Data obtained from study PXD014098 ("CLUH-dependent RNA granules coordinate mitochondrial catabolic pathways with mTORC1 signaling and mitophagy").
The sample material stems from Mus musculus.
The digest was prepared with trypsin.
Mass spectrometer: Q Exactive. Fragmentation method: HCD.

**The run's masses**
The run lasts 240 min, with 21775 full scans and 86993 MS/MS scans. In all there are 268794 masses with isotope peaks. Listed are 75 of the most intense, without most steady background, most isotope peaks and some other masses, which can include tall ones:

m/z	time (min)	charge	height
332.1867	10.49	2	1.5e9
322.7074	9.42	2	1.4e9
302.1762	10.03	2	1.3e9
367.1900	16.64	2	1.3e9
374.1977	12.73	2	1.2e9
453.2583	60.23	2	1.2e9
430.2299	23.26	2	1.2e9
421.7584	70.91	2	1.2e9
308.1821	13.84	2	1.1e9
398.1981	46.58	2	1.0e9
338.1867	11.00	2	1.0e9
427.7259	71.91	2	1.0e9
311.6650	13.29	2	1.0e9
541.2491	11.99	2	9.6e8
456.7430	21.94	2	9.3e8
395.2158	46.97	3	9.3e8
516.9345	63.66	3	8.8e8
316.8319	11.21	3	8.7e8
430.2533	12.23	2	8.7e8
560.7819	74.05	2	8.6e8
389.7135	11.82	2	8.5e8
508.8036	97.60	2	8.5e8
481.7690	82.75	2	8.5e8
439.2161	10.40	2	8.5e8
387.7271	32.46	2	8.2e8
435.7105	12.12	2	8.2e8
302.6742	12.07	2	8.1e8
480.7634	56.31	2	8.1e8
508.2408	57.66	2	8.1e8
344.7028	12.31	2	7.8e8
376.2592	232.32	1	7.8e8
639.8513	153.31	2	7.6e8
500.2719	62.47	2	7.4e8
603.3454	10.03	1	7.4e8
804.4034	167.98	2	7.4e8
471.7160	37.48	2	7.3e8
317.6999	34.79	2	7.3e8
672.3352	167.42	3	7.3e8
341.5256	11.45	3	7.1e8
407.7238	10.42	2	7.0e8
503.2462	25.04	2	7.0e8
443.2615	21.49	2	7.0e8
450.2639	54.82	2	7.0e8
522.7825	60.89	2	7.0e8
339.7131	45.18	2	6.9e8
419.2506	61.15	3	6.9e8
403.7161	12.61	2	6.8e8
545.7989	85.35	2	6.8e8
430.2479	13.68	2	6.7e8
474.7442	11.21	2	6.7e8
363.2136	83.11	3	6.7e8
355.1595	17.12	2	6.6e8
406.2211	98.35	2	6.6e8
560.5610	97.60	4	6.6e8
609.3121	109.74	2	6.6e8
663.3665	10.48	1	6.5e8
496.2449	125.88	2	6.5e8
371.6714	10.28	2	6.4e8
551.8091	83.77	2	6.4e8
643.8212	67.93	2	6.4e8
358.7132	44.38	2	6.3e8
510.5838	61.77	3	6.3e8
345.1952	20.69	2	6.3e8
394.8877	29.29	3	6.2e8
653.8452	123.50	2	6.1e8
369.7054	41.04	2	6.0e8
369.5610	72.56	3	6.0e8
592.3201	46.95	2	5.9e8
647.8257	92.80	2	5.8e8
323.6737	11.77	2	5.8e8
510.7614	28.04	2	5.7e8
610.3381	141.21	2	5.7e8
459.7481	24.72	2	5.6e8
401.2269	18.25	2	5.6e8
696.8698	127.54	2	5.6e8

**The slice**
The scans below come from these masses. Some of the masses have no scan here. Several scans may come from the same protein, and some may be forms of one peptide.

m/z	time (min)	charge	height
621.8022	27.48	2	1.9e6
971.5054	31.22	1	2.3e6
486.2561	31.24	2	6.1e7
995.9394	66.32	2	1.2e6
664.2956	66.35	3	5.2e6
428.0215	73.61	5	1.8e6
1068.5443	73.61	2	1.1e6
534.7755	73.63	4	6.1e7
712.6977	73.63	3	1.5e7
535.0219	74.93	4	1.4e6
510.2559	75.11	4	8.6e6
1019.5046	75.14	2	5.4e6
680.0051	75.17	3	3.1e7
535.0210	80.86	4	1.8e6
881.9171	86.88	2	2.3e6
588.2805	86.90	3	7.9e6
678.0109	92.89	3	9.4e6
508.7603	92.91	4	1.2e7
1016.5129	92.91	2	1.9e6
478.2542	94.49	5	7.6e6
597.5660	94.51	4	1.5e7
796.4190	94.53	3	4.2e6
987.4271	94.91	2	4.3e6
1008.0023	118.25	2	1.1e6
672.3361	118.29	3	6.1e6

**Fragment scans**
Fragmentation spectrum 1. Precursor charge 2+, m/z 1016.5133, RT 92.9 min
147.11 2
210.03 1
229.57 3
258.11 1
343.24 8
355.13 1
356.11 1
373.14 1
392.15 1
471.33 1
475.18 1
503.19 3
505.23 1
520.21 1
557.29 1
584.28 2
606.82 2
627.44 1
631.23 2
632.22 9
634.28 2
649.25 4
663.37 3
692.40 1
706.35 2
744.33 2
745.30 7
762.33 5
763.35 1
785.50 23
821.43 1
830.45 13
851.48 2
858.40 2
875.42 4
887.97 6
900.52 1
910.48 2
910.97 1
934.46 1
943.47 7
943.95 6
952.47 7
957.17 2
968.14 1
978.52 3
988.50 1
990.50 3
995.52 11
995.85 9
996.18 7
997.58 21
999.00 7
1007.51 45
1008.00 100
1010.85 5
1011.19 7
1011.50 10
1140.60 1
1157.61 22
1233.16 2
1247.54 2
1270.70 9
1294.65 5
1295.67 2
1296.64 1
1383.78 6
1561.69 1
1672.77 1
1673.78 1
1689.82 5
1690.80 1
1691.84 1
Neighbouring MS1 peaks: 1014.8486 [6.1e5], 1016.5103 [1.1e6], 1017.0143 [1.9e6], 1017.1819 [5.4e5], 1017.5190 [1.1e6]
Peak labels: y(1) +K at 147.11, y(3) +PV at 343.24, y(4) +K at 471.33, y(5) +R at 627.44, y(7) +GT at 785.50, y(8) +D at 900.52, y(9) +P at 997.58, y(10) +C[+57.0215] at 1157.61, y(11) +L at 1270.70, y(12) +L at 1383.78, y(12)++ at 692.40, y(14)++ +FE at 830.45, y(15)++ +D at 887.97, y(16)++ +E at 952.47, b(2) +QE at 258.11, b(3) +D at 373.14, b(4) +F at 520.21, b(5) +E at 649.25, b(6) +L at 762.33, b(7) +L at 875.42, b(10) +C[+57.0215]PD at 1247.54, b(13) +GTR at 1561.69, b(14) +K at 1689.82, b(16)++ +PV at 943.47, y(10)-NH3 at 1140.60, y(14)-H2O++ at 821.43, y(16)-NH3++ at 943.95, b(3)-H2O at 355.13, b(3)-NH3 at 356.11, b(4)-NH3 at 503.19, b(5)-H2O at 631.23, b(5)-NH3 at 632.22, b(6)-H2O at 744.33, b(6)-NH3 at 745.30, b(7)-NH3 at 858.40, b(14)-NH3 at 1672.77, b(16)-H2O++ at 934.46, parent-H2O++ at 1007.51, parent-NH3++ at 1008.00, internal EDF at 392.15, internal DFEL at 505.23, b(14)-NH3 isotope at 1673.78
Candidate peptides: {"QEDFELLC[+57.0215]PDGTRKPVK": 0.99}

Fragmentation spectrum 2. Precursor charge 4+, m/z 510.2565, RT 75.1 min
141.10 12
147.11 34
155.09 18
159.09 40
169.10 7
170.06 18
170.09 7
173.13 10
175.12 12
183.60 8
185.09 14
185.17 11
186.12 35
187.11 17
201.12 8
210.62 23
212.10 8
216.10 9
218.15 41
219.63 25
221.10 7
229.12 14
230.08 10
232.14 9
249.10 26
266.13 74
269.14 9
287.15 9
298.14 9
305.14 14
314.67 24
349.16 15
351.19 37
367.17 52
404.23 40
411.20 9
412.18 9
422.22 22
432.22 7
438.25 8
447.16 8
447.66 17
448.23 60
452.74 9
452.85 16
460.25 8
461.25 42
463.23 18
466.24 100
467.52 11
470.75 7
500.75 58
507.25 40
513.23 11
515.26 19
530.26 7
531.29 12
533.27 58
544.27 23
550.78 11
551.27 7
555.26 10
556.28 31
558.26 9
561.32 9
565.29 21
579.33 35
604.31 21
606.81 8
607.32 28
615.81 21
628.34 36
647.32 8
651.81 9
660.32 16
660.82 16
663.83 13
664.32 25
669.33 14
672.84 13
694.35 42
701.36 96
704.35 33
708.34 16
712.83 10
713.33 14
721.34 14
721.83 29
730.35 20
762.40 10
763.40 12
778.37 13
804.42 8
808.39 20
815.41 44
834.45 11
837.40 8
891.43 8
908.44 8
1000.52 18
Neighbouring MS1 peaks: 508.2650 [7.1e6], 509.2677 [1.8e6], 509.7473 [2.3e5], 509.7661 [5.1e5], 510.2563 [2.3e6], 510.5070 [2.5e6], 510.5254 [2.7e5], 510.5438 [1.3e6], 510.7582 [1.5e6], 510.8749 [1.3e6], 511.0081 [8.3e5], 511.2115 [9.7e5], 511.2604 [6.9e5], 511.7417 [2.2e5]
Peak labels: y(1) +K at 147.11, y(2) +A at 218.15, y(3) +W at 404.23, y(4) +E at 533.27, y(5) +A at 604.31, y(6) +P at 701.36, y(6)++ at 351.19, y(7) +N at 815.41, y(9) +GK at 1000.52, y(10)++ +E at 565.29, y(11)++ +T at 615.81, y(13)++ +DN at 730.35, b(2) +HQ at 266.13, b(3) +T at 367.17, b(4) +V at 466.24, b(5) +L at 579.33, b(6) +D at 694.35, b(7) +N at 808.39, b(12)++ at 669.33, y(2)-NH3 at 201.12, y(4)-H2O at 515.26, y(10)-H2O++ at 556.28, y(11)-H2O++ at 606.81, y(12)-H2O++ at 663.83, y(12)-NH3++ at 664.32, y(13)-H2O++ at 721.34, y(13)-NH3++ at 721.83, y(14)-NH3++ at 778.37, b(2)-NH3 at 249.10, b(3)-H2O at 349.16, b(4)-H2O at 448.23, b(5)-H2O at 561.32, b(8)-H2O at 891.43, b(12)-H2O++ at 660.32, b(12)-NH3++ at 660.82, a(4) at 438.25, internal PA-CO at 141.10, internal PA at 169.10, internal GK at 186.12, internal NP at 212.10, internal NT at 216.10, internal LD at 229.12, internal DN at 230.08, internal PAE at 298.14, internal NPAE at 412.18, internal PAEWA at 555.26, Imm-W at 159.09
Candidate peptides: {"HQTVLDNTEGKNPAEWAK": 0.99}

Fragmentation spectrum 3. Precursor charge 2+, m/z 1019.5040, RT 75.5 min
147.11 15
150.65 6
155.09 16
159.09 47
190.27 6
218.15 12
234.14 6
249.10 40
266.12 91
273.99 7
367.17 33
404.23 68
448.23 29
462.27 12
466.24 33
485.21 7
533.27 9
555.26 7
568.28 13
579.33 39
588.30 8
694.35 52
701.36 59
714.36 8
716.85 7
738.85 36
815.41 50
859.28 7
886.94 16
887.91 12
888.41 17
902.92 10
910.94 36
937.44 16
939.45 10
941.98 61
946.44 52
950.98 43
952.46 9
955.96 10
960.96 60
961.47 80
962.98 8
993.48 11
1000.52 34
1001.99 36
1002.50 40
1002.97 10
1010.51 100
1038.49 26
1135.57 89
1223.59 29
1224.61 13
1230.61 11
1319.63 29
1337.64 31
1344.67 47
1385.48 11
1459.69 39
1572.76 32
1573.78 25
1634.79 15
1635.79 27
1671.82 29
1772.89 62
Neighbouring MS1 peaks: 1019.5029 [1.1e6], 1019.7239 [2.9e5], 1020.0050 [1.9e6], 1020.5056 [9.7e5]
Same neutral mass as scan 2, in a different charge state and at about the same time. Shared peaks include that scan's b(6), y(1), y(2), y(3), y(4), y(6), y(7) and y(9).
Peak labels: y(1) +K at 147.11, y(2) +A at 218.15, y(3) +W at 404.23, y(4) +E at 533.27, y(6) +PA at 701.36, y(7) +N at 815.41, y(9) +GK at 1000.52, y(11) +TE at 1230.61, y(12) +N at 1344.67, y(13) +D at 1459.69, y(14) +L at 1572.76, y(15) +V at 1671.82, y(16) +T at 1772.89, y(16)++ at 886.94, y(17)++ +Q at 950.98, b(2) +HQ at 266.12, b(3) +T at 367.17, b(4) +V at 466.24, b(5) +L at 579.33, b(6) +D at 694.35, b(9) +NTE at 1038.49, b(11) +GK at 1223.59, b(12) +N at 1337.64, b(15) +PAE at 1634.79, b(16)++ +W at 910.94, b(17)++ +A at 946.44, y(17)-H2O++ at 941.98, b(2)-NH3 at 249.10, b(4)-H2O at 448.23, b(12)-H2O at 1319.63, b(17)-H2O++ at 937.44, parent-H2O++ at 1010.51, internal PAEWA at 555.26, Imm-W at 159.09, b(15) isotope at 1635.79
Candidate peptides: {"HQTVLDNTEGKNPAEWAK": 0.99}

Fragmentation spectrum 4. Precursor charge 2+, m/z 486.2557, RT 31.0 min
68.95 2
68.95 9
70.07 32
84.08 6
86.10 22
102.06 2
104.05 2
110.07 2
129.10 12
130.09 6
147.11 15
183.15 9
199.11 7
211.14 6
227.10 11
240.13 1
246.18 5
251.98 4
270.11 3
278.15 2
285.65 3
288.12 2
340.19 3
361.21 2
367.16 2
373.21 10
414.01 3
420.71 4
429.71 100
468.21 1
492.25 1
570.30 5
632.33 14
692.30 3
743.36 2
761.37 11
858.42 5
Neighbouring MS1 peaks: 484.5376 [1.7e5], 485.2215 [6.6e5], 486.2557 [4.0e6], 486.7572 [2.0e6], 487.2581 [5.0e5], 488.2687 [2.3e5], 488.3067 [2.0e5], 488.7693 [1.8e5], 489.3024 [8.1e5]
Peak labels: y(1) +K at 147.11, y(3) +PE at 373.21, y(6) +GTT at 632.33, y(7) +E at 761.37, y(8) +P at 858.42, y(8)++ at 429.71, b(2) +LP at 211.14, b(3) +E at 340.19, y(1)-H2O at 129.10, y(1)-NH3 at 130.09, y(7)-H2O at 743.36, y(8)-H2O++ at 420.71, a(2) at 183.15, internal TP at 199.11, internal PE at 227.10, internal EGT-H2O at 270.11, internal EGT at 288.12, Imm-P at 70.07, Imm-K-NH3 at 84.08, Imm-L/I at 86.10, Imm-E at 102.06
Candidate peptides: {"LPEGTTPEK": 0.99}

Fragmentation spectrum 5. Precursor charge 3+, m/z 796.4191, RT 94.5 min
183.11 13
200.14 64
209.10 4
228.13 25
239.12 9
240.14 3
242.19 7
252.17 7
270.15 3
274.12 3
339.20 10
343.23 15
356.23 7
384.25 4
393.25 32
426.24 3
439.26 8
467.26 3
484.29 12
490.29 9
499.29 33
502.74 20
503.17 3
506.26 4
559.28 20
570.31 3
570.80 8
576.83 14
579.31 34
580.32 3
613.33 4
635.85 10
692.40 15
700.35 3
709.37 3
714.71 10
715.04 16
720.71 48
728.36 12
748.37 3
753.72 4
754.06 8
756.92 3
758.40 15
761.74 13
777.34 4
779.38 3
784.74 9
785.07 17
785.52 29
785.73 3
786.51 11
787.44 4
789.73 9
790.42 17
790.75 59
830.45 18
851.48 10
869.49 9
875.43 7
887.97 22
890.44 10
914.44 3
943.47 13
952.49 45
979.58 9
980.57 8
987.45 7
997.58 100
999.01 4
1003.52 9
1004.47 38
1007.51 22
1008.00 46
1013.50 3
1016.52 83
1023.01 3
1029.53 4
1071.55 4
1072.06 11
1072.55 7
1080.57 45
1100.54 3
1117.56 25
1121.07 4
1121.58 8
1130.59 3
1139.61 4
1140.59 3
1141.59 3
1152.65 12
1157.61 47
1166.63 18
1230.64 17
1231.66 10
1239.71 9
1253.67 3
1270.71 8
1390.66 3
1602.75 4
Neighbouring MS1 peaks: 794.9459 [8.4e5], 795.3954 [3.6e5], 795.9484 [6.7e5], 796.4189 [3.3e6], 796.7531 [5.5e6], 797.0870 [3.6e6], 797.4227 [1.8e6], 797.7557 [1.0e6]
Compared with scan 1, the neutral mass is about 355.22 Da heavier. Recurring here: that scan's y(3), y(9), y(10), y(11), y(12)++, y(14)++, y(15)++ and y(16)++. Moved by the same mass: that scan's b(2) to 613.33 (b(5) here), b(3) to 728.36 (b(6) here), b(4) to 875.43 (b(7) here), b(5) to 1004.47 (b(8) here), b(6) to 1117.56 (b(9) here).
Peak labels: y(3) +PVK at 343.23, y(7)++ at 393.25, y(9) +PD at 997.58, y(9)++ at 499.29, y(10) +C[+57.0215] at 1157.61, y(10)++ at 579.31, y(11) +L at 1270.71, y(11)++ at 635.85, y(12)++ +L at 692.40, y(13)++ +E at 756.92, y(14)++ +F at 830.45, y(15)++ +D at 887.97, y(16)++ +E at 952.49, y(17)++ +Q at 1016.52, y(18)++ +K at 1080.57, y(18)+++ at 720.71, y(19)+++ +L at 758.40, b(2) +NL at 228.13, b(3) +K at 356.23, b(4) +Q at 484.29, b(5) +E at 613.33, b(6) +D at 728.36, b(7) +F at 875.43, b(8) +E at 1004.47, b(8)++ at 502.74, b(9) +L at 1117.56, b(9)++ at 559.28, b(10) +L at 1230.64, b(11) +C[+57.0215] at 1390.66, b(13) +PD at 1602.75, b(17)++ at 1023.01, b(18)++ +P at 1071.55, b(19)++ +V at 1121.07, y(7)-H2O++ at 384.25, y(9)-H2O at 979.58, y(9)-NH3 at 980.57, y(9)-H2O++ at 490.29, y(10)-H2O at 1139.61, y(10)-NH3 at 1140.59, y(10)-H2O++ at 570.31, y(10)-NH3++ at 570.80, y(11)-NH3 at 1253.67, y(16)-H2O++ at 943.47, y(17)-H2O++ at 1007.51, y(17)-NH3++ at 1008.00, y(18)-NH3++ at 1072.06, b(3)-NH3 at 339.20, b(4)-NH3 at 467.26, b(8)-NH3 at 987.45, b(9)-NH3 at 1100.54, a(2) at 200.14, parent-H2O+++ at 790.42, parent-NH3+++ at 790.75, internal LK at 242.19, internal LC[+57.0215] at 274.12, b(19)++ isotope at 1121.58, y(10)-NH3 isotope at 1141.59
Candidate peptides: {"NLKQEDFELLC[+57.0215]PDGTRKPVK": 0.99}

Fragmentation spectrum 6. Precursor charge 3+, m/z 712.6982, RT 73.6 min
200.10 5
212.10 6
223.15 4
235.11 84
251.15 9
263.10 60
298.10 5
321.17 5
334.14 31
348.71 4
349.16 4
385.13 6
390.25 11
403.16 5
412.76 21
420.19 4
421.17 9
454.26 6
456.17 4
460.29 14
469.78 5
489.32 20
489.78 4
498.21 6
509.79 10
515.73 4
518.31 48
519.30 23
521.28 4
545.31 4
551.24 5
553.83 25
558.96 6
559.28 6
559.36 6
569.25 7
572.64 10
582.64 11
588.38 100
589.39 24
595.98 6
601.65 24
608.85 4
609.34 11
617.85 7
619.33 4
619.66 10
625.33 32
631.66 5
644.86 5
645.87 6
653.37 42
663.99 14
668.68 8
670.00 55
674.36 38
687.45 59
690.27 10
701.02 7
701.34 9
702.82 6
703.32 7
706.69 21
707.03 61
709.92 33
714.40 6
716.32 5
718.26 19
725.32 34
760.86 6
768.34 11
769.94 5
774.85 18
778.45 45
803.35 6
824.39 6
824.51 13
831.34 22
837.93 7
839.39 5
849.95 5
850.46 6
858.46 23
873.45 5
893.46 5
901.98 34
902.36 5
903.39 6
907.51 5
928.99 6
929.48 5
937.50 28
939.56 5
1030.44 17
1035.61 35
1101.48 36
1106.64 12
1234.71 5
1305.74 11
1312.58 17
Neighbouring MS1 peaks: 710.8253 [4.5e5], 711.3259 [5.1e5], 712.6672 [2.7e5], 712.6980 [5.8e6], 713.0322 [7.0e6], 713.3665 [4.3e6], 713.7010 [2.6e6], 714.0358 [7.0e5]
Peak labels: y(3) +SRK at 390.25, y(4) +V at 489.32, y(5) +V at 588.38, y(6) +V at 687.45, y(7) +H at 824.51, y(7)++ at 412.76, y(8)++ +N at 469.78, y(9) +P at 1035.61, y(9)++ at 518.31, y(10) +A at 1106.64, y(10)++ at 553.83, y(11) +Q at 1234.71, y(11)++ at 617.85, y(12) +A at 1305.74, y(12)++ at 653.37, y(13)++ +L at 709.92, y(14)++ +H at 778.45, y(15)++ +C[+57.0215] at 858.46, y(16)++ +S at 901.98, y(16)+++ at 601.65, y(17)++ +A at 937.50, y(17)+++ at 625.33, y(18)+++ +F at 674.36, b(2) +DF at 263.10, b(3) +A at 334.14, b(4) +S at 421.17, b(6) +C[+57.0215]H at 718.26, b(7) +L at 831.34, b(9) +AQ at 1030.44, b(9)++ at 515.73, b(10) +A at 1101.48, b(10)++ at 551.24, b(12) +PN at 1312.58, b(13)++ +H at 725.32, b(14)++ +V at 774.85, b(15)++ +V at 824.39, y(9)-NH3++ at 509.79, y(10)-NH3++ at 545.31, y(11)-H2O++ at 608.85, y(11)-NH3++ at 609.34, y(12)-NH3++ at 644.86, y(14)-NH3++ at 769.94, y(15)-NH3++ at 849.95, y(16)-NH3++ at 893.46, y(17)-NH3++ at 928.99, b(4)-H2O at 403.16, b(13)-H2O++ at 716.32, a(2) at 235.11, a(6) at 690.27, a(7) at 803.35, parent-H2O+++ at 706.69, parent-NH3+++ at 707.03, internal AQ at 200.10, internal PN at 212.10, internal HL-CO at 223.15, internal HL at 251.15, internal C[+57.0215]H at 298.10, internal PNH at 349.16, internal SC[+57.0215]H at 385.13, internal ASC[+57.0215]H at 456.17, internal SC[+57.0215]HL at 498.21, y(15)-NH3++ isotope at 850.46
Candidate peptides: {"DFASC[+57.0215]HLAQAPNHVVVSRK": 0.99}

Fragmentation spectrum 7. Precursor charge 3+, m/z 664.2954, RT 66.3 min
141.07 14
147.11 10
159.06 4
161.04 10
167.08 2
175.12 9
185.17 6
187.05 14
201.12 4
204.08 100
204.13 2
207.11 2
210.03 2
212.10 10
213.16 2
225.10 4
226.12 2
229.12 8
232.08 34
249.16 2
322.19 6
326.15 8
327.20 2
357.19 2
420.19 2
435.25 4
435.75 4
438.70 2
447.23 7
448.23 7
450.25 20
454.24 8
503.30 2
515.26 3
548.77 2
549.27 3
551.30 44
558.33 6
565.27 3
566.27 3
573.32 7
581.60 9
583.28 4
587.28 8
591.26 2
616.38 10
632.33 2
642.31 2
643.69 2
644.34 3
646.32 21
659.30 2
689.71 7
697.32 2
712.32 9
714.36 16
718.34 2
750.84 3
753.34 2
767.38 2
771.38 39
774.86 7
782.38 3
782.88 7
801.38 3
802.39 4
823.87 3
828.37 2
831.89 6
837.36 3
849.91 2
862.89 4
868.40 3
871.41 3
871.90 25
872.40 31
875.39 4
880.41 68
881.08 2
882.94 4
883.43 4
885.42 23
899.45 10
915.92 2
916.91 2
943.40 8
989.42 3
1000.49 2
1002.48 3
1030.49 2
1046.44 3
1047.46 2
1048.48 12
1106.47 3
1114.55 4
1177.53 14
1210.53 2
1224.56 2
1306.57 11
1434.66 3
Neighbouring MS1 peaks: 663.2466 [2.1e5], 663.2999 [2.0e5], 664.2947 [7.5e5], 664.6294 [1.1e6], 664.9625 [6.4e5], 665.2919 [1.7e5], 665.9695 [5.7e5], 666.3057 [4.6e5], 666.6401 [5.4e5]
Peak labels: y(1) +R at 175.12, y(2) +F at 322.19, y(4) +GA at 450.25, y(5) +T at 551.30, y(6) +Y at 714.36, y(7) +G at 771.38, y(8) +N at 885.42, y(9) +Y at 1048.48, y(10) +E at 1177.53, y(11) +E at 1306.57, y(12) +K at 1434.66, y(13)++ +N at 774.86, y(14)++ +N at 831.89, y(15)++ +P at 880.41, y(15)+++ at 587.28, y(16)++ +A at 915.92, b(2) +C[+57.0215]A at 232.08, b(8) at 943.40, b(9) +Y at 1106.47, y(6)-NH3 at 697.32, y(8)-NH3 at 868.40, y(9)-H2O at 1030.49, y(15)-H2O++ at 871.41, y(15)-NH3++ at 871.90, a(2) at 204.08, internal PN at 212.10, internal PNN at 326.15, internal PNNK at 454.24, internal PNNKEE at 712.32, y(15)-NH3++ isotope at 872.40
Candidate peptides: {"C[+57.0215]APNNKEEYNGYTGAFR": 0.99}

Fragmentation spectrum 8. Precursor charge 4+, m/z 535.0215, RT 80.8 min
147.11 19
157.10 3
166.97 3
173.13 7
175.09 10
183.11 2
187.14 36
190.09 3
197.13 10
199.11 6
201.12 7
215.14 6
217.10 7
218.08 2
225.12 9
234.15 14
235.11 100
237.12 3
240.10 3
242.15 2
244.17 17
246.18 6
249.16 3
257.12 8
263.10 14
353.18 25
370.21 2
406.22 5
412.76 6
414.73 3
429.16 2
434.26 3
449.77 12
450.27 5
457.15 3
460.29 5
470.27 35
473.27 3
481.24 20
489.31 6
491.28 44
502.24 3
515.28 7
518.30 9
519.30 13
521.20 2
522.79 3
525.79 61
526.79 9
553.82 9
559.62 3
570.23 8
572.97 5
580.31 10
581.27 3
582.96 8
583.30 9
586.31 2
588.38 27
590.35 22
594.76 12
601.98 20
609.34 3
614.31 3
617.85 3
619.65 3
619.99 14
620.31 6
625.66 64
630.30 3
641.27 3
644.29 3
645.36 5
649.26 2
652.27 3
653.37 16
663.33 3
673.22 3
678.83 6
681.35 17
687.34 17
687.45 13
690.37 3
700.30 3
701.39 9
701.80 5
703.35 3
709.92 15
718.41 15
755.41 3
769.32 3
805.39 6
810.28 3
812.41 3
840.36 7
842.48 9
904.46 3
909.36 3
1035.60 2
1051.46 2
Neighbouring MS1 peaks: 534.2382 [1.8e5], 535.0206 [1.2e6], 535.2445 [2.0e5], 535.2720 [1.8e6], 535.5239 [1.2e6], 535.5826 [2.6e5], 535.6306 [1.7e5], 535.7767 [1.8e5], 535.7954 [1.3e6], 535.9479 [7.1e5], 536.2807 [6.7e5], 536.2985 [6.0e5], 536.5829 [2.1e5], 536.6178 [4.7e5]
Peak labels: y(1) +K at 147.11, y(4) +VSR at 489.31, y(5) +V at 588.38, y(6) +V at 687.45, y(7)++ +H at 412.76, y(9) +PN at 1035.60, y(9)++ at 518.30, y(10)++ +A at 553.82, y(11)++ +Q at 617.85, y(12)++ +A at 653.37, y(13)++ +L at 709.92, y(14)+++ +H at 519.30, b(2) +DF at 263.10, b(16)+++ at 582.96, y(11)-NH3++ at 609.34, y(13)-NH3++ at 701.39, a(2) at 235.11, b(16)+++ isotope at 583.30
Candidate peptides: {"DFASC[+57.0215]HLAQAPNHVVVSRK as its M+1 isotope": 0.40}

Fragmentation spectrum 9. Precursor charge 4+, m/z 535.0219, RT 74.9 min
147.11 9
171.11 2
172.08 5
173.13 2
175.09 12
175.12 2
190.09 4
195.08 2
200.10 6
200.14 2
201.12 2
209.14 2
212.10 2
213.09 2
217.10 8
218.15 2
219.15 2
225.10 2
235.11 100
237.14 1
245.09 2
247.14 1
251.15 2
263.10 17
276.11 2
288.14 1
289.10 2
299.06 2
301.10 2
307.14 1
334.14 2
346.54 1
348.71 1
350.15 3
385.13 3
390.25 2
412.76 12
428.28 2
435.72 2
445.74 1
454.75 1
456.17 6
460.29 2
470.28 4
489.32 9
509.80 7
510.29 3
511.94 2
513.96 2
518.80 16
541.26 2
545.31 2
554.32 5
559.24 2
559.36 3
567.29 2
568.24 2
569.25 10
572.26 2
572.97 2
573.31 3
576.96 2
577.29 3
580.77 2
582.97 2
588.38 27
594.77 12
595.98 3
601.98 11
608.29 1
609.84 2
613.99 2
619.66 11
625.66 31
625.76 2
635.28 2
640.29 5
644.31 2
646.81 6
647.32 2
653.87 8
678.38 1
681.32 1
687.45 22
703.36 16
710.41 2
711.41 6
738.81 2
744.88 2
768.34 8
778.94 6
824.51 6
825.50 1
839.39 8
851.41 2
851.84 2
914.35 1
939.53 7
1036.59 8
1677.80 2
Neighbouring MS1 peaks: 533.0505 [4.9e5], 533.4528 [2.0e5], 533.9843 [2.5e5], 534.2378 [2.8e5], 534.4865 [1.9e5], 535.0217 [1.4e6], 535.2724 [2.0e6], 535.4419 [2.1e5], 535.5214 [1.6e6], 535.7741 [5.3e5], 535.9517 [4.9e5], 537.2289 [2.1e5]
Against scan 6, the neutral mass is about 0.99 Da heavier. Shared peaks include that scan's b(2), b(3), y(3), y(4), y(5), y(6), y(7) and y(7)++. Moved by the same mass, divided by the ion's charge: scan 6's y(8)++ to 470.28, y(9) to 1036.59, y(9)++ to 518.80, y(10)++ to 554.32, y(12)++ to 653.87.
Peak labels: y(1) +K at 147.11, y(3) +SR at 390.25, y(4) +V at 489.32, y(5) +V at 588.38, y(6) +V at 687.45, y(7) +H at 824.51, y(7)++ at 412.76, y(8) +N[+0.9840] at 939.53, y(8)++ at 470.28, y(9) +P at 1036.59, y(9)++ at 518.80, y(10)++ +A at 554.32, y(12)++ +AQ at 653.87, y(13)++ +L at 710.41, y(14)++ +H at 778.94, y(15)+++ +C[+57.0215] at 572.97, y(16)+++ +S at 601.98, y(17)+++ +A at 625.66, b(2) +DF at 263.10, b(3) +A at 334.14, y(9)-H2O++ at 509.80, y(9)-NH3++ at 510.29, y(10)-H2O++ at 545.31, y(11)-NH3++ at 609.84, b(2)-H2O at 245.09, a(2) at 235.11, internal AQ at 200.10, internal HV-CO at 209.14, internal PN[+0.9840] at 213.09, internal HV at 237.14, internal HL at 251.15, internal PN[+0.9840]H at 350.15, internal SC[+57.0215]H at 385.13, internal ASC[+57.0215]H at 456.17, y(15)+++ isotope at 573.31
Candidate peptides: {"DFASC[+57.0215]HLAQAPN[+0.9840]HVVVSRK": 0.99}

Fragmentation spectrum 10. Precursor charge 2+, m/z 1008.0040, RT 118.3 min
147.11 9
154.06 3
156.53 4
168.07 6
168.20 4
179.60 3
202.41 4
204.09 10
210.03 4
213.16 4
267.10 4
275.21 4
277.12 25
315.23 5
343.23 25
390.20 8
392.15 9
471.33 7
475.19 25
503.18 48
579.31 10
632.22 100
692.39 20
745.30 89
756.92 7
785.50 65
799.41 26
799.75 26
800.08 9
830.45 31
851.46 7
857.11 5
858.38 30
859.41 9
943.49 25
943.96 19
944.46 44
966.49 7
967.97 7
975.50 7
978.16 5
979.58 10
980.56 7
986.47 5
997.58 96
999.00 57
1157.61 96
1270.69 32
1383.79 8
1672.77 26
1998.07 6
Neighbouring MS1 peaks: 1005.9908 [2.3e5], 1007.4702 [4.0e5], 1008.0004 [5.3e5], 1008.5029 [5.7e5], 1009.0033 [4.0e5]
Against scan 1, this peptide measures about 17.02 Da lighter. Shared peaks include that scan's y(4), y(7), y(9), y(10), y(11), y(12), y(12)++ and y(14)++. Shifted by that mass: that scan's b(4) to 503.18, b(5) to 632.22, b(6) to 745.30, b(7) to 858.38, b(14) to 1672.77.
Peak labels: y(1) +K at 147.11, y(3) +PV at 343.23, y(4) +K at 471.33, y(7) +GTR at 785.50, y(9) +PD at 997.58, y(10) +C[+57.0215] at 1157.61, y(10)++ at 579.31, y(11) +L at 1270.69, y(12) +L at 1383.79, y(12)++ at 692.39, y(13)++ +E at 756.92, y(14)++ +F at 830.45, b(4) at 503.18, b(5) +E at 632.22, b(6) +L at 745.30, b(7) +L at 858.38, b(14) at 1672.77, y(9)-H2O at 979.58, y(9)-NH3 at 980.56, y(16)-H2O++ at 943.49, a(4) at 475.19, parent-H2O++ at 999.00, internal FE at 277.12, internal FEL at 390.20, internal EDF at 392.15
Candidate peptides: {"[-17.0265]-QEDFELLC[+57.0215]PDGTRKPVK": 0.99}

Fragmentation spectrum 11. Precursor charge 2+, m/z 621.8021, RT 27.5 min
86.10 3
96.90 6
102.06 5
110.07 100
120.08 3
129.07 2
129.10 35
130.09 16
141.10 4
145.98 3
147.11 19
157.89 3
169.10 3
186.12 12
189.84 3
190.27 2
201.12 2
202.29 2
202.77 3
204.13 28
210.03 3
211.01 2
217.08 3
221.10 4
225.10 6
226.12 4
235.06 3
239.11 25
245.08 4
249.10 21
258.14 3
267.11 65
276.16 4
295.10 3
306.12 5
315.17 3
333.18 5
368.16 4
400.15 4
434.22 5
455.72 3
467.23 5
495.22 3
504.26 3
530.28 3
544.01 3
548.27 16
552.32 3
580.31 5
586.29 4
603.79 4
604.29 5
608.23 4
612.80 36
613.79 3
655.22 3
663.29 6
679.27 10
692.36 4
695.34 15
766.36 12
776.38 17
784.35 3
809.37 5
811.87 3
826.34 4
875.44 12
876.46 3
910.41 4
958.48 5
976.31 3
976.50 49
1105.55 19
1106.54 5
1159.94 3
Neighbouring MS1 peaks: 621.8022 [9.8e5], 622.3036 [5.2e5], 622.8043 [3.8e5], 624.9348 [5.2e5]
Peak labels: y(1) +K at 147.11, y(2) +G at 204.13, y(3) +E at 333.18, y(4) +T at 434.22, y(5) +N at 548.27, y(6) +D at 663.29, y(7) +L at 776.38, y(8) +V at 875.44, y(9) +T at 976.50, y(10) +Q[+0.9840] at 1105.55, b(2) +HQ[+0.9840] at 267.11, b(3) +T at 368.16, b(4) +V at 467.23, b(5) +L at 580.31, b(6) +D at 695.34, b(7) +N at 809.37, b(8) +T at 910.41, b(8)++ at 455.72, y(1)-H2O at 129.10, y(1)-NH3 at 130.09, y(2)-H2O at 186.12, y(3)-H2O at 315.17, y(9)-H2O at 958.48, b(2)-H2O at 249.10, a(2) at 239.11, parent-H2O++ at 612.80, internal TV at 201.12, Imm-L/I at 86.10, Imm-E at 102.06, Imm-H at 110.07
Candidate peptides: {"HQ[+0.9840]TVLDNTEGK": 0.99}

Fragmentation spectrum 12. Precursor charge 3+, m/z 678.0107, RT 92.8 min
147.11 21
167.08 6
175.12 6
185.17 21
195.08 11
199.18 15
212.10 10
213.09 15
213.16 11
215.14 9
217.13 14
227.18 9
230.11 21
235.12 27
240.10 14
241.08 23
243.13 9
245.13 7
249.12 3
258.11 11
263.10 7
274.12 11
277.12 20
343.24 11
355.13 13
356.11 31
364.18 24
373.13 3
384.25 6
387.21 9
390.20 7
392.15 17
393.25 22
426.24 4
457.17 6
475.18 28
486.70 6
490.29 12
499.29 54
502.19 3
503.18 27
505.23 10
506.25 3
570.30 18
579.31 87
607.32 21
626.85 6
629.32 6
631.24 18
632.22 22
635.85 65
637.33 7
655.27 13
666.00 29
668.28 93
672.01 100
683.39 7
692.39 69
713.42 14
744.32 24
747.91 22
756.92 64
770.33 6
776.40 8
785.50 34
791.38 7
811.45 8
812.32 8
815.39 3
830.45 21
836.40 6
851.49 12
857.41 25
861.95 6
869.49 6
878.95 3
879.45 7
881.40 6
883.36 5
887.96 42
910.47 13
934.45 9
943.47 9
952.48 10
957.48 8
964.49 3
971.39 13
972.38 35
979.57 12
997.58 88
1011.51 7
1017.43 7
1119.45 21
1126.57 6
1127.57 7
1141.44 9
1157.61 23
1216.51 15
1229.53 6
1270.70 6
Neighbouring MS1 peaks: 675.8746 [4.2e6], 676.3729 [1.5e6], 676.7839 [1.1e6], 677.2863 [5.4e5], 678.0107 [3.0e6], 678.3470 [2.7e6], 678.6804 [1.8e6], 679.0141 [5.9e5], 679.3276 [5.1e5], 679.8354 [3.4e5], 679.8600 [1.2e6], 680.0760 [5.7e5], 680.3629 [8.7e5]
Same neutral mass as scan 1, at another charge and at about the same time. Shared peaks include scan 1's y(7), y(9), y(10), y(11), y(12)++, y(14)++, y(15)++ and y(16)++.
Peak labels: y(1) +K at 147.11, y(3) +PV at 343.24, y(7) at 785.50, y(7)++ at 393.25, y(9) +PD at 997.58, y(9)++ at 499.29, y(10) +C[+57.0215] at 1157.61, y(10)++ at 579.31, y(11) +L at 1270.70, y(11)++ at 635.85, y(12)++ +L at 692.39, y(13)++ +E at 756.92, y(14)++ +F at 830.45, y(15)++ +D at 887.96, y(16)++ +E at 952.48, b(2) +QE at 258.11, b(16)++ at 943.47, y(7)-H2O++ at 384.25, y(9)-H2O at 979.57, y(9)-H2O++ at 490.29, y(10)-H2O++ at 570.30, y(11)-H2O++ at 626.85, y(12)-H2O++ at 683.39, y(13)-H2O++ at 747.91, y(15)-H2O++ at 878.95, y(15)-NH3++ at 879.45, b(2)-H2O at 240.10, b(2)-NH3 at 241.08, b(3)-H2O at 355.13, b(3)-NH3 at 356.11, b(4)-H2O at 502.19, b(4)-NH3 at 503.18, b(5)-H2O at 631.24, b(5)-NH3 at 632.22, b(6)-H2O at 744.32, b(7)-H2O at 857.41, b(8)-H2O at 1017.43, b(14)-H2O++ at 836.40, b(16)-H2O++ at 934.45, a(2) at 230.11, parent-H2O+++ at 672.01, internal LL-CO at 199.18, internal PD at 213.09, internal EL-CO at 215.14, internal LL at 227.18, internal EL at 243.13, internal FE-CO at 249.12, internal DF at 263.10, internal LC[+57.0215] at 274.12, internal FE at 277.12, internal LLC[+57.0215] at 387.21, internal FEL at 390.20, internal EDF at 392.15, internal DFEL at 505.23
Candidate peptides: {"QEDFELLC[+57.0215]PDGTRKPVK": 0.99}

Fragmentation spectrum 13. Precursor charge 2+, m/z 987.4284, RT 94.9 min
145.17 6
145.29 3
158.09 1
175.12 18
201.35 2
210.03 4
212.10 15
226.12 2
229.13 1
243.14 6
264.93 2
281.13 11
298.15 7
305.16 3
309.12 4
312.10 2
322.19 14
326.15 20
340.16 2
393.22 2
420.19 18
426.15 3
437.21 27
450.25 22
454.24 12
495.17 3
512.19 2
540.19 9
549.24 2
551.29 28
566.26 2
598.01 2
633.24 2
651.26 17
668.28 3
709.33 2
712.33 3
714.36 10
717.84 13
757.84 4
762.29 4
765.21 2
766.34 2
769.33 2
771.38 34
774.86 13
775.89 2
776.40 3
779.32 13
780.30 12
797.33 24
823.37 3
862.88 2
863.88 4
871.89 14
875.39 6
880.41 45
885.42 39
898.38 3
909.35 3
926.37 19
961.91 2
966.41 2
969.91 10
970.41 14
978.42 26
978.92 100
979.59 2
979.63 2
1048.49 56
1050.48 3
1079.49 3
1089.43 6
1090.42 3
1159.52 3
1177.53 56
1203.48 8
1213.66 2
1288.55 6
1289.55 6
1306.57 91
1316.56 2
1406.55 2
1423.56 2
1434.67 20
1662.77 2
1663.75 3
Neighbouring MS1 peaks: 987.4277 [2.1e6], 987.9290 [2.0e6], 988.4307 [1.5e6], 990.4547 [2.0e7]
Compared with scan 7, this peptide measures about 17.02 Da lighter. Recurring here: scan 7's y(7), y(8), y(9), y(10), y(11), y(12), y(13)++ and y(15)++. Shifted by that mass: scan 7's b(8) to 926.37, b(9) to 1089.43.
Peak labels: y(1) +R at 175.12, y(2) +F at 322.19, y(3) +A at 393.22, y(4) +G at 450.25, y(5) +T at 551.29, y(6) +Y at 714.36, y(7) +G at 771.38, y(8) +N at 885.42, y(9) +Y at 1048.49, y(10) +E at 1177.53, y(11) +E at 1306.57, y(12) +K at 1434.67, y(12)++ at 717.84, y(13)++ +N at 774.86, y(15)++ +PN at 880.41, b(3) +C[+39.9949]AP at 312.10, b(4) +N at 426.15, b(5) +N at 540.19, b(6) +K at 668.28, b(7) +E at 797.33, b(8) +E at 926.37, b(9) +Y at 1089.43, b(10) +N at 1203.48, b(12) +GY at 1423.56, y(1)-NH3 at 158.09, y(2)-NH3 at 305.16, y(10)-H2O at 1159.52, y(11)-NH3 at 1289.55, y(12)-NH3++ at 709.33, y(13)-NH3++ at 766.34, y(14)-NH3++ at 823.37, y(15)-NH3++ at 871.89, b(6)-NH3 at 651.26, b(7)-H2O at 779.32, b(7)-NH3 at 780.30, b(8)-NH3 at 909.35, a(7) at 769.33, a(8) at 898.38, parent-H2O++ at 978.42, parent-NH3++ at 978.92, internal PN at 212.10, internal NK at 243.14, internal PNN at 326.15, internal PNNK at 454.24, internal PNNKEE at 712.33
Candidate peptides: {"C[+39.9949]APNNKEEYNGYTGAFR": 0.75}

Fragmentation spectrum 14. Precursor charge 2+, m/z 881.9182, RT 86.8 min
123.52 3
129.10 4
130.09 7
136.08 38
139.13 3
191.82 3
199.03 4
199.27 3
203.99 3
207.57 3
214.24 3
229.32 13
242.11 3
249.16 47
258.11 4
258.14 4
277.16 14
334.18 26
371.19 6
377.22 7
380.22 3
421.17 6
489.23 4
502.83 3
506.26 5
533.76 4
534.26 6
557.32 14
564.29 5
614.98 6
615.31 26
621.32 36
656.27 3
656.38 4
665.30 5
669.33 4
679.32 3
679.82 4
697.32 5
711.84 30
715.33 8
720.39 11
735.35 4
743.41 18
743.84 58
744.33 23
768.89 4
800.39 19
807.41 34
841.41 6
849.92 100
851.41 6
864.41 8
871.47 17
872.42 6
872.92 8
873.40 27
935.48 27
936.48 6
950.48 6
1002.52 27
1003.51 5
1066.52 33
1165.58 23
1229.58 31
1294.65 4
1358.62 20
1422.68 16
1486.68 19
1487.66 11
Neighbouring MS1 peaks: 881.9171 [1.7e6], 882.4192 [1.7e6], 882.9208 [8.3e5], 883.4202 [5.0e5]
Peak labels: y(4) at 564.29, y(5) +G at 621.32, y(6) +V at 720.39, y(7) +S at 807.41, y(8) +Q at 935.48, y(9) +M at 1066.52, y(9)++ at 533.76, y(10) +Y at 1229.58, y(11) +E at 1358.62, y(11)++ at 679.82, y(12)++ +A at 715.33, y(13) +G at 1486.68, y(13)++ at 743.84, y(14)++ +L at 800.39, b(2) +YL at 277.16, b(3) +G at 334.18, b(5) +AE at 534.26, b(6) +Y at 697.32, y(1)-H2O at 129.10, y(1)-NH3 at 130.09, y(5)-CH4SO at 557.32, y(7)-CH4SO at 743.41, y(8)-CH4SO at 871.47, y(9)-CH4SO at 1002.52, y(10)-CH4SO at 1165.58, y(13)-CH4SO at 1422.68, y(13)-CH4SO++ at 711.84, a(2) at 249.16, a(5) at 506.26, a(6) at 669.33, parent-CH4SO++ at 849.92, parent-H2O++ at 872.92, parent-NH3++ at 873.40, internal GAE at 258.11, internal LGAE at 371.19, internal GAEY at 421.17, Imm-Y at 136.08
Candidate peptides: {"YLGAEYMQSVGNM[+15.9949]RK": 0.99}

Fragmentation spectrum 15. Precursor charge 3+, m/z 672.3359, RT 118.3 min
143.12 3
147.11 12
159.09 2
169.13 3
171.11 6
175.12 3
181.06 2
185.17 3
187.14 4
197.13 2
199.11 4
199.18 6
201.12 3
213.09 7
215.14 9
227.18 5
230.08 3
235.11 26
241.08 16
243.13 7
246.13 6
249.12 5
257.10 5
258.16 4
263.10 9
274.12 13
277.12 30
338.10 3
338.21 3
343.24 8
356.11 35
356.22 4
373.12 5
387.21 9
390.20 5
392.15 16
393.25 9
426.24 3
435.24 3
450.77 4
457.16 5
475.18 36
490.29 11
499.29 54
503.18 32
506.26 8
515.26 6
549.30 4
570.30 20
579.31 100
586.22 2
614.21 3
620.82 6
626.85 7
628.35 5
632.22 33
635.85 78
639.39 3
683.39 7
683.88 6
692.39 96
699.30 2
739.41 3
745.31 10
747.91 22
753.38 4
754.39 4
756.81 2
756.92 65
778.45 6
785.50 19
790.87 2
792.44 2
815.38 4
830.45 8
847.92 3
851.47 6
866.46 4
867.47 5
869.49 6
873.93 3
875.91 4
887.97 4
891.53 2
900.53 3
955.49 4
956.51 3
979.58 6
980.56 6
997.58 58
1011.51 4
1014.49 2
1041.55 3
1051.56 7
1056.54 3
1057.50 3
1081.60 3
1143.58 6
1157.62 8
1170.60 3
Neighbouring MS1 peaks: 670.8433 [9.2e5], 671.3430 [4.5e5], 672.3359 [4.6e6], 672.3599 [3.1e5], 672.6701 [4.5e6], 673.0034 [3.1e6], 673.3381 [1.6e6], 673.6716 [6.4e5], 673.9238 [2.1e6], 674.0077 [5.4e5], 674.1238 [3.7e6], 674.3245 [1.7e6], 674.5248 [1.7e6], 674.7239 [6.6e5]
Same neutral mass as scan 10, in a different charge state and at about the same time. Recurring here: that scan's y(3), y(7), y(9), y(10), y(10)++, y(12)++, y(13)++ and y(14)++.
Peak labels: y(1) +K at 147.11, y(3) +PV at 343.24, y(7) at 785.50, y(7)++ at 393.25, y(8) +D at 900.53, y(8)++ at 450.77, y(9) +P at 997.58, y(9)++ at 499.29, y(10) +C[+57.0215] at 1157.62, y(10)++ at 579.31, y(11)++ +L at 635.85, y(12)++ +L at 692.39, y(13)++ +E at 756.92, y(14)++ +F at 830.45, y(15)++ +D at 887.97, b(2) +[-17.0265]-QE at 241.08, b(3) +D at 356.11, b(4) +F at 503.18, b(5) +E at 632.22, b(6) +L at 745.31, y(9)-H2O at 979.58, y(9)-NH3 at 980.56, y(9)-H2O++ at 490.29, y(10)-H2O++ at 570.30, y(11)-H2O++ at 626.85, y(12)-H2O++ at 683.39, y(12)-NH3++ at 683.88, y(13)-H2O++ at 747.91, b(3)-H2O at 338.10, b(5)-H2O at 614.21, a(2) at 213.09, a(4) at 475.18, internal PV-CO at 169.13, internal PV at 197.13, internal LL-CO at 199.18, internal EL-CO at 215.14, internal LL at 227.18, internal DF-CO at 235.11, internal EL at 243.13, internal LC[+57.0215]-CO at 246.13, internal FE-CO at 249.12, internal DF at 263.10, internal LC[+57.0215] at 274.12, internal FE at 277.12, internal ELL-H2O at 338.21, internal ELL at 356.22, internal C[+57.0215]PD at 373.12, internal LLC[+57.0215] at 387.21, internal FEL at 390.20, internal EDF at 392.15
Candidate peptides: {"[-17.0265]-QEDFELLC[+57.0215]PDGTRKPVK": 0.99}

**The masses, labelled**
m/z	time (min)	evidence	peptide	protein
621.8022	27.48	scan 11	HQ[+0.9840]TVLDNTEGK	Tf
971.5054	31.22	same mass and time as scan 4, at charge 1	LPEGTTPEK	Tf
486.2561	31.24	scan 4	LPEGTTPEK	Tf
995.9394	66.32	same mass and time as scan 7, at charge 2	C[+57.0215]APNNKEEYNGYTGAFR	Tf
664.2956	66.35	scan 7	C[+57.0215]APNNKEEYNGYTGAFR	Tf
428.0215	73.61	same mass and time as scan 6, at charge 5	DFASC[+57.0215]HLAQAPNHVVVSRK	Tf
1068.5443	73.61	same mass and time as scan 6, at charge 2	DFASC[+57.0215]HLAQAPNHVVVSRK	Tf
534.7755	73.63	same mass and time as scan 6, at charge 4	DFASC[+57.0215]HLAQAPNHVVVSRK	Tf
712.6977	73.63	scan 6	DFASC[+57.0215]HLAQAPNHVVVSRK	Tf
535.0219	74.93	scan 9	DFASC[+57.0215]HLAQAPN[+0.9840]HVVVSRK	Tf
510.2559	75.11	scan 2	HQTVLDNTEGKNPAEWAK	Tf
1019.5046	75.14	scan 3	HQTVLDNTEGKNPAEWAK	Tf
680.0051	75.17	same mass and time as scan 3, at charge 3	HQTVLDNTEGKNPAEWAK	Tf
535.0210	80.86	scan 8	DFASC[+57.0215]HLAQAPNHVVVSRK as its M+1 isotope (only a guess)	Tf, if the peptide is right
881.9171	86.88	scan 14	YLGAEYMQSVGNM[+15.9949]RK	Tf
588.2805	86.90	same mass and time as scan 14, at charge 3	YLGAEYMQSVGNM[+15.9949]RK	Tf
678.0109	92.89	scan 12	QEDFELLC[+57.0215]PDGTRKPVK	Tf
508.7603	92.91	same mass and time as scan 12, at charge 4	QEDFELLC[+57.0215]PDGTRKPVK	Tf
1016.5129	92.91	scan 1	QEDFELLC[+57.0215]PDGTRKPVK	Tf
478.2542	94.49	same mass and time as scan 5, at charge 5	NLKQEDFELLC[+57.0215]PDGTRKPVK	Tf
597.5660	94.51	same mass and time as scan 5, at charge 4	NLKQEDFELLC[+57.0215]PDGTRKPVK	Tf
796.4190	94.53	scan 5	NLKQEDFELLC[+57.0215]PDGTRKPVK	Tf
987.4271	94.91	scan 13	C[+39.9949]APNNKEEYNGYTGAFR (uncertain)	Tf, if the peptide is right
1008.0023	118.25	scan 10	[-17.0265]-QEDFELLC[+57.0215]PDGTRKPVK	Tf
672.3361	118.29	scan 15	[-17.0265]-QEDFELLC[+57.0215]PDGTRKPVK	Tf

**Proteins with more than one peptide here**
- Scans 1, 2, 3, 4, 5, 6, 7, 9, 10, 11, 12, 14 and 15: 8 peptides of Serotransferrin (Tf, Q921I1). These scans cover residues 526-542, 555-611 and 659-682 of its 697 residues. Scans 8 and 13 may belong here too.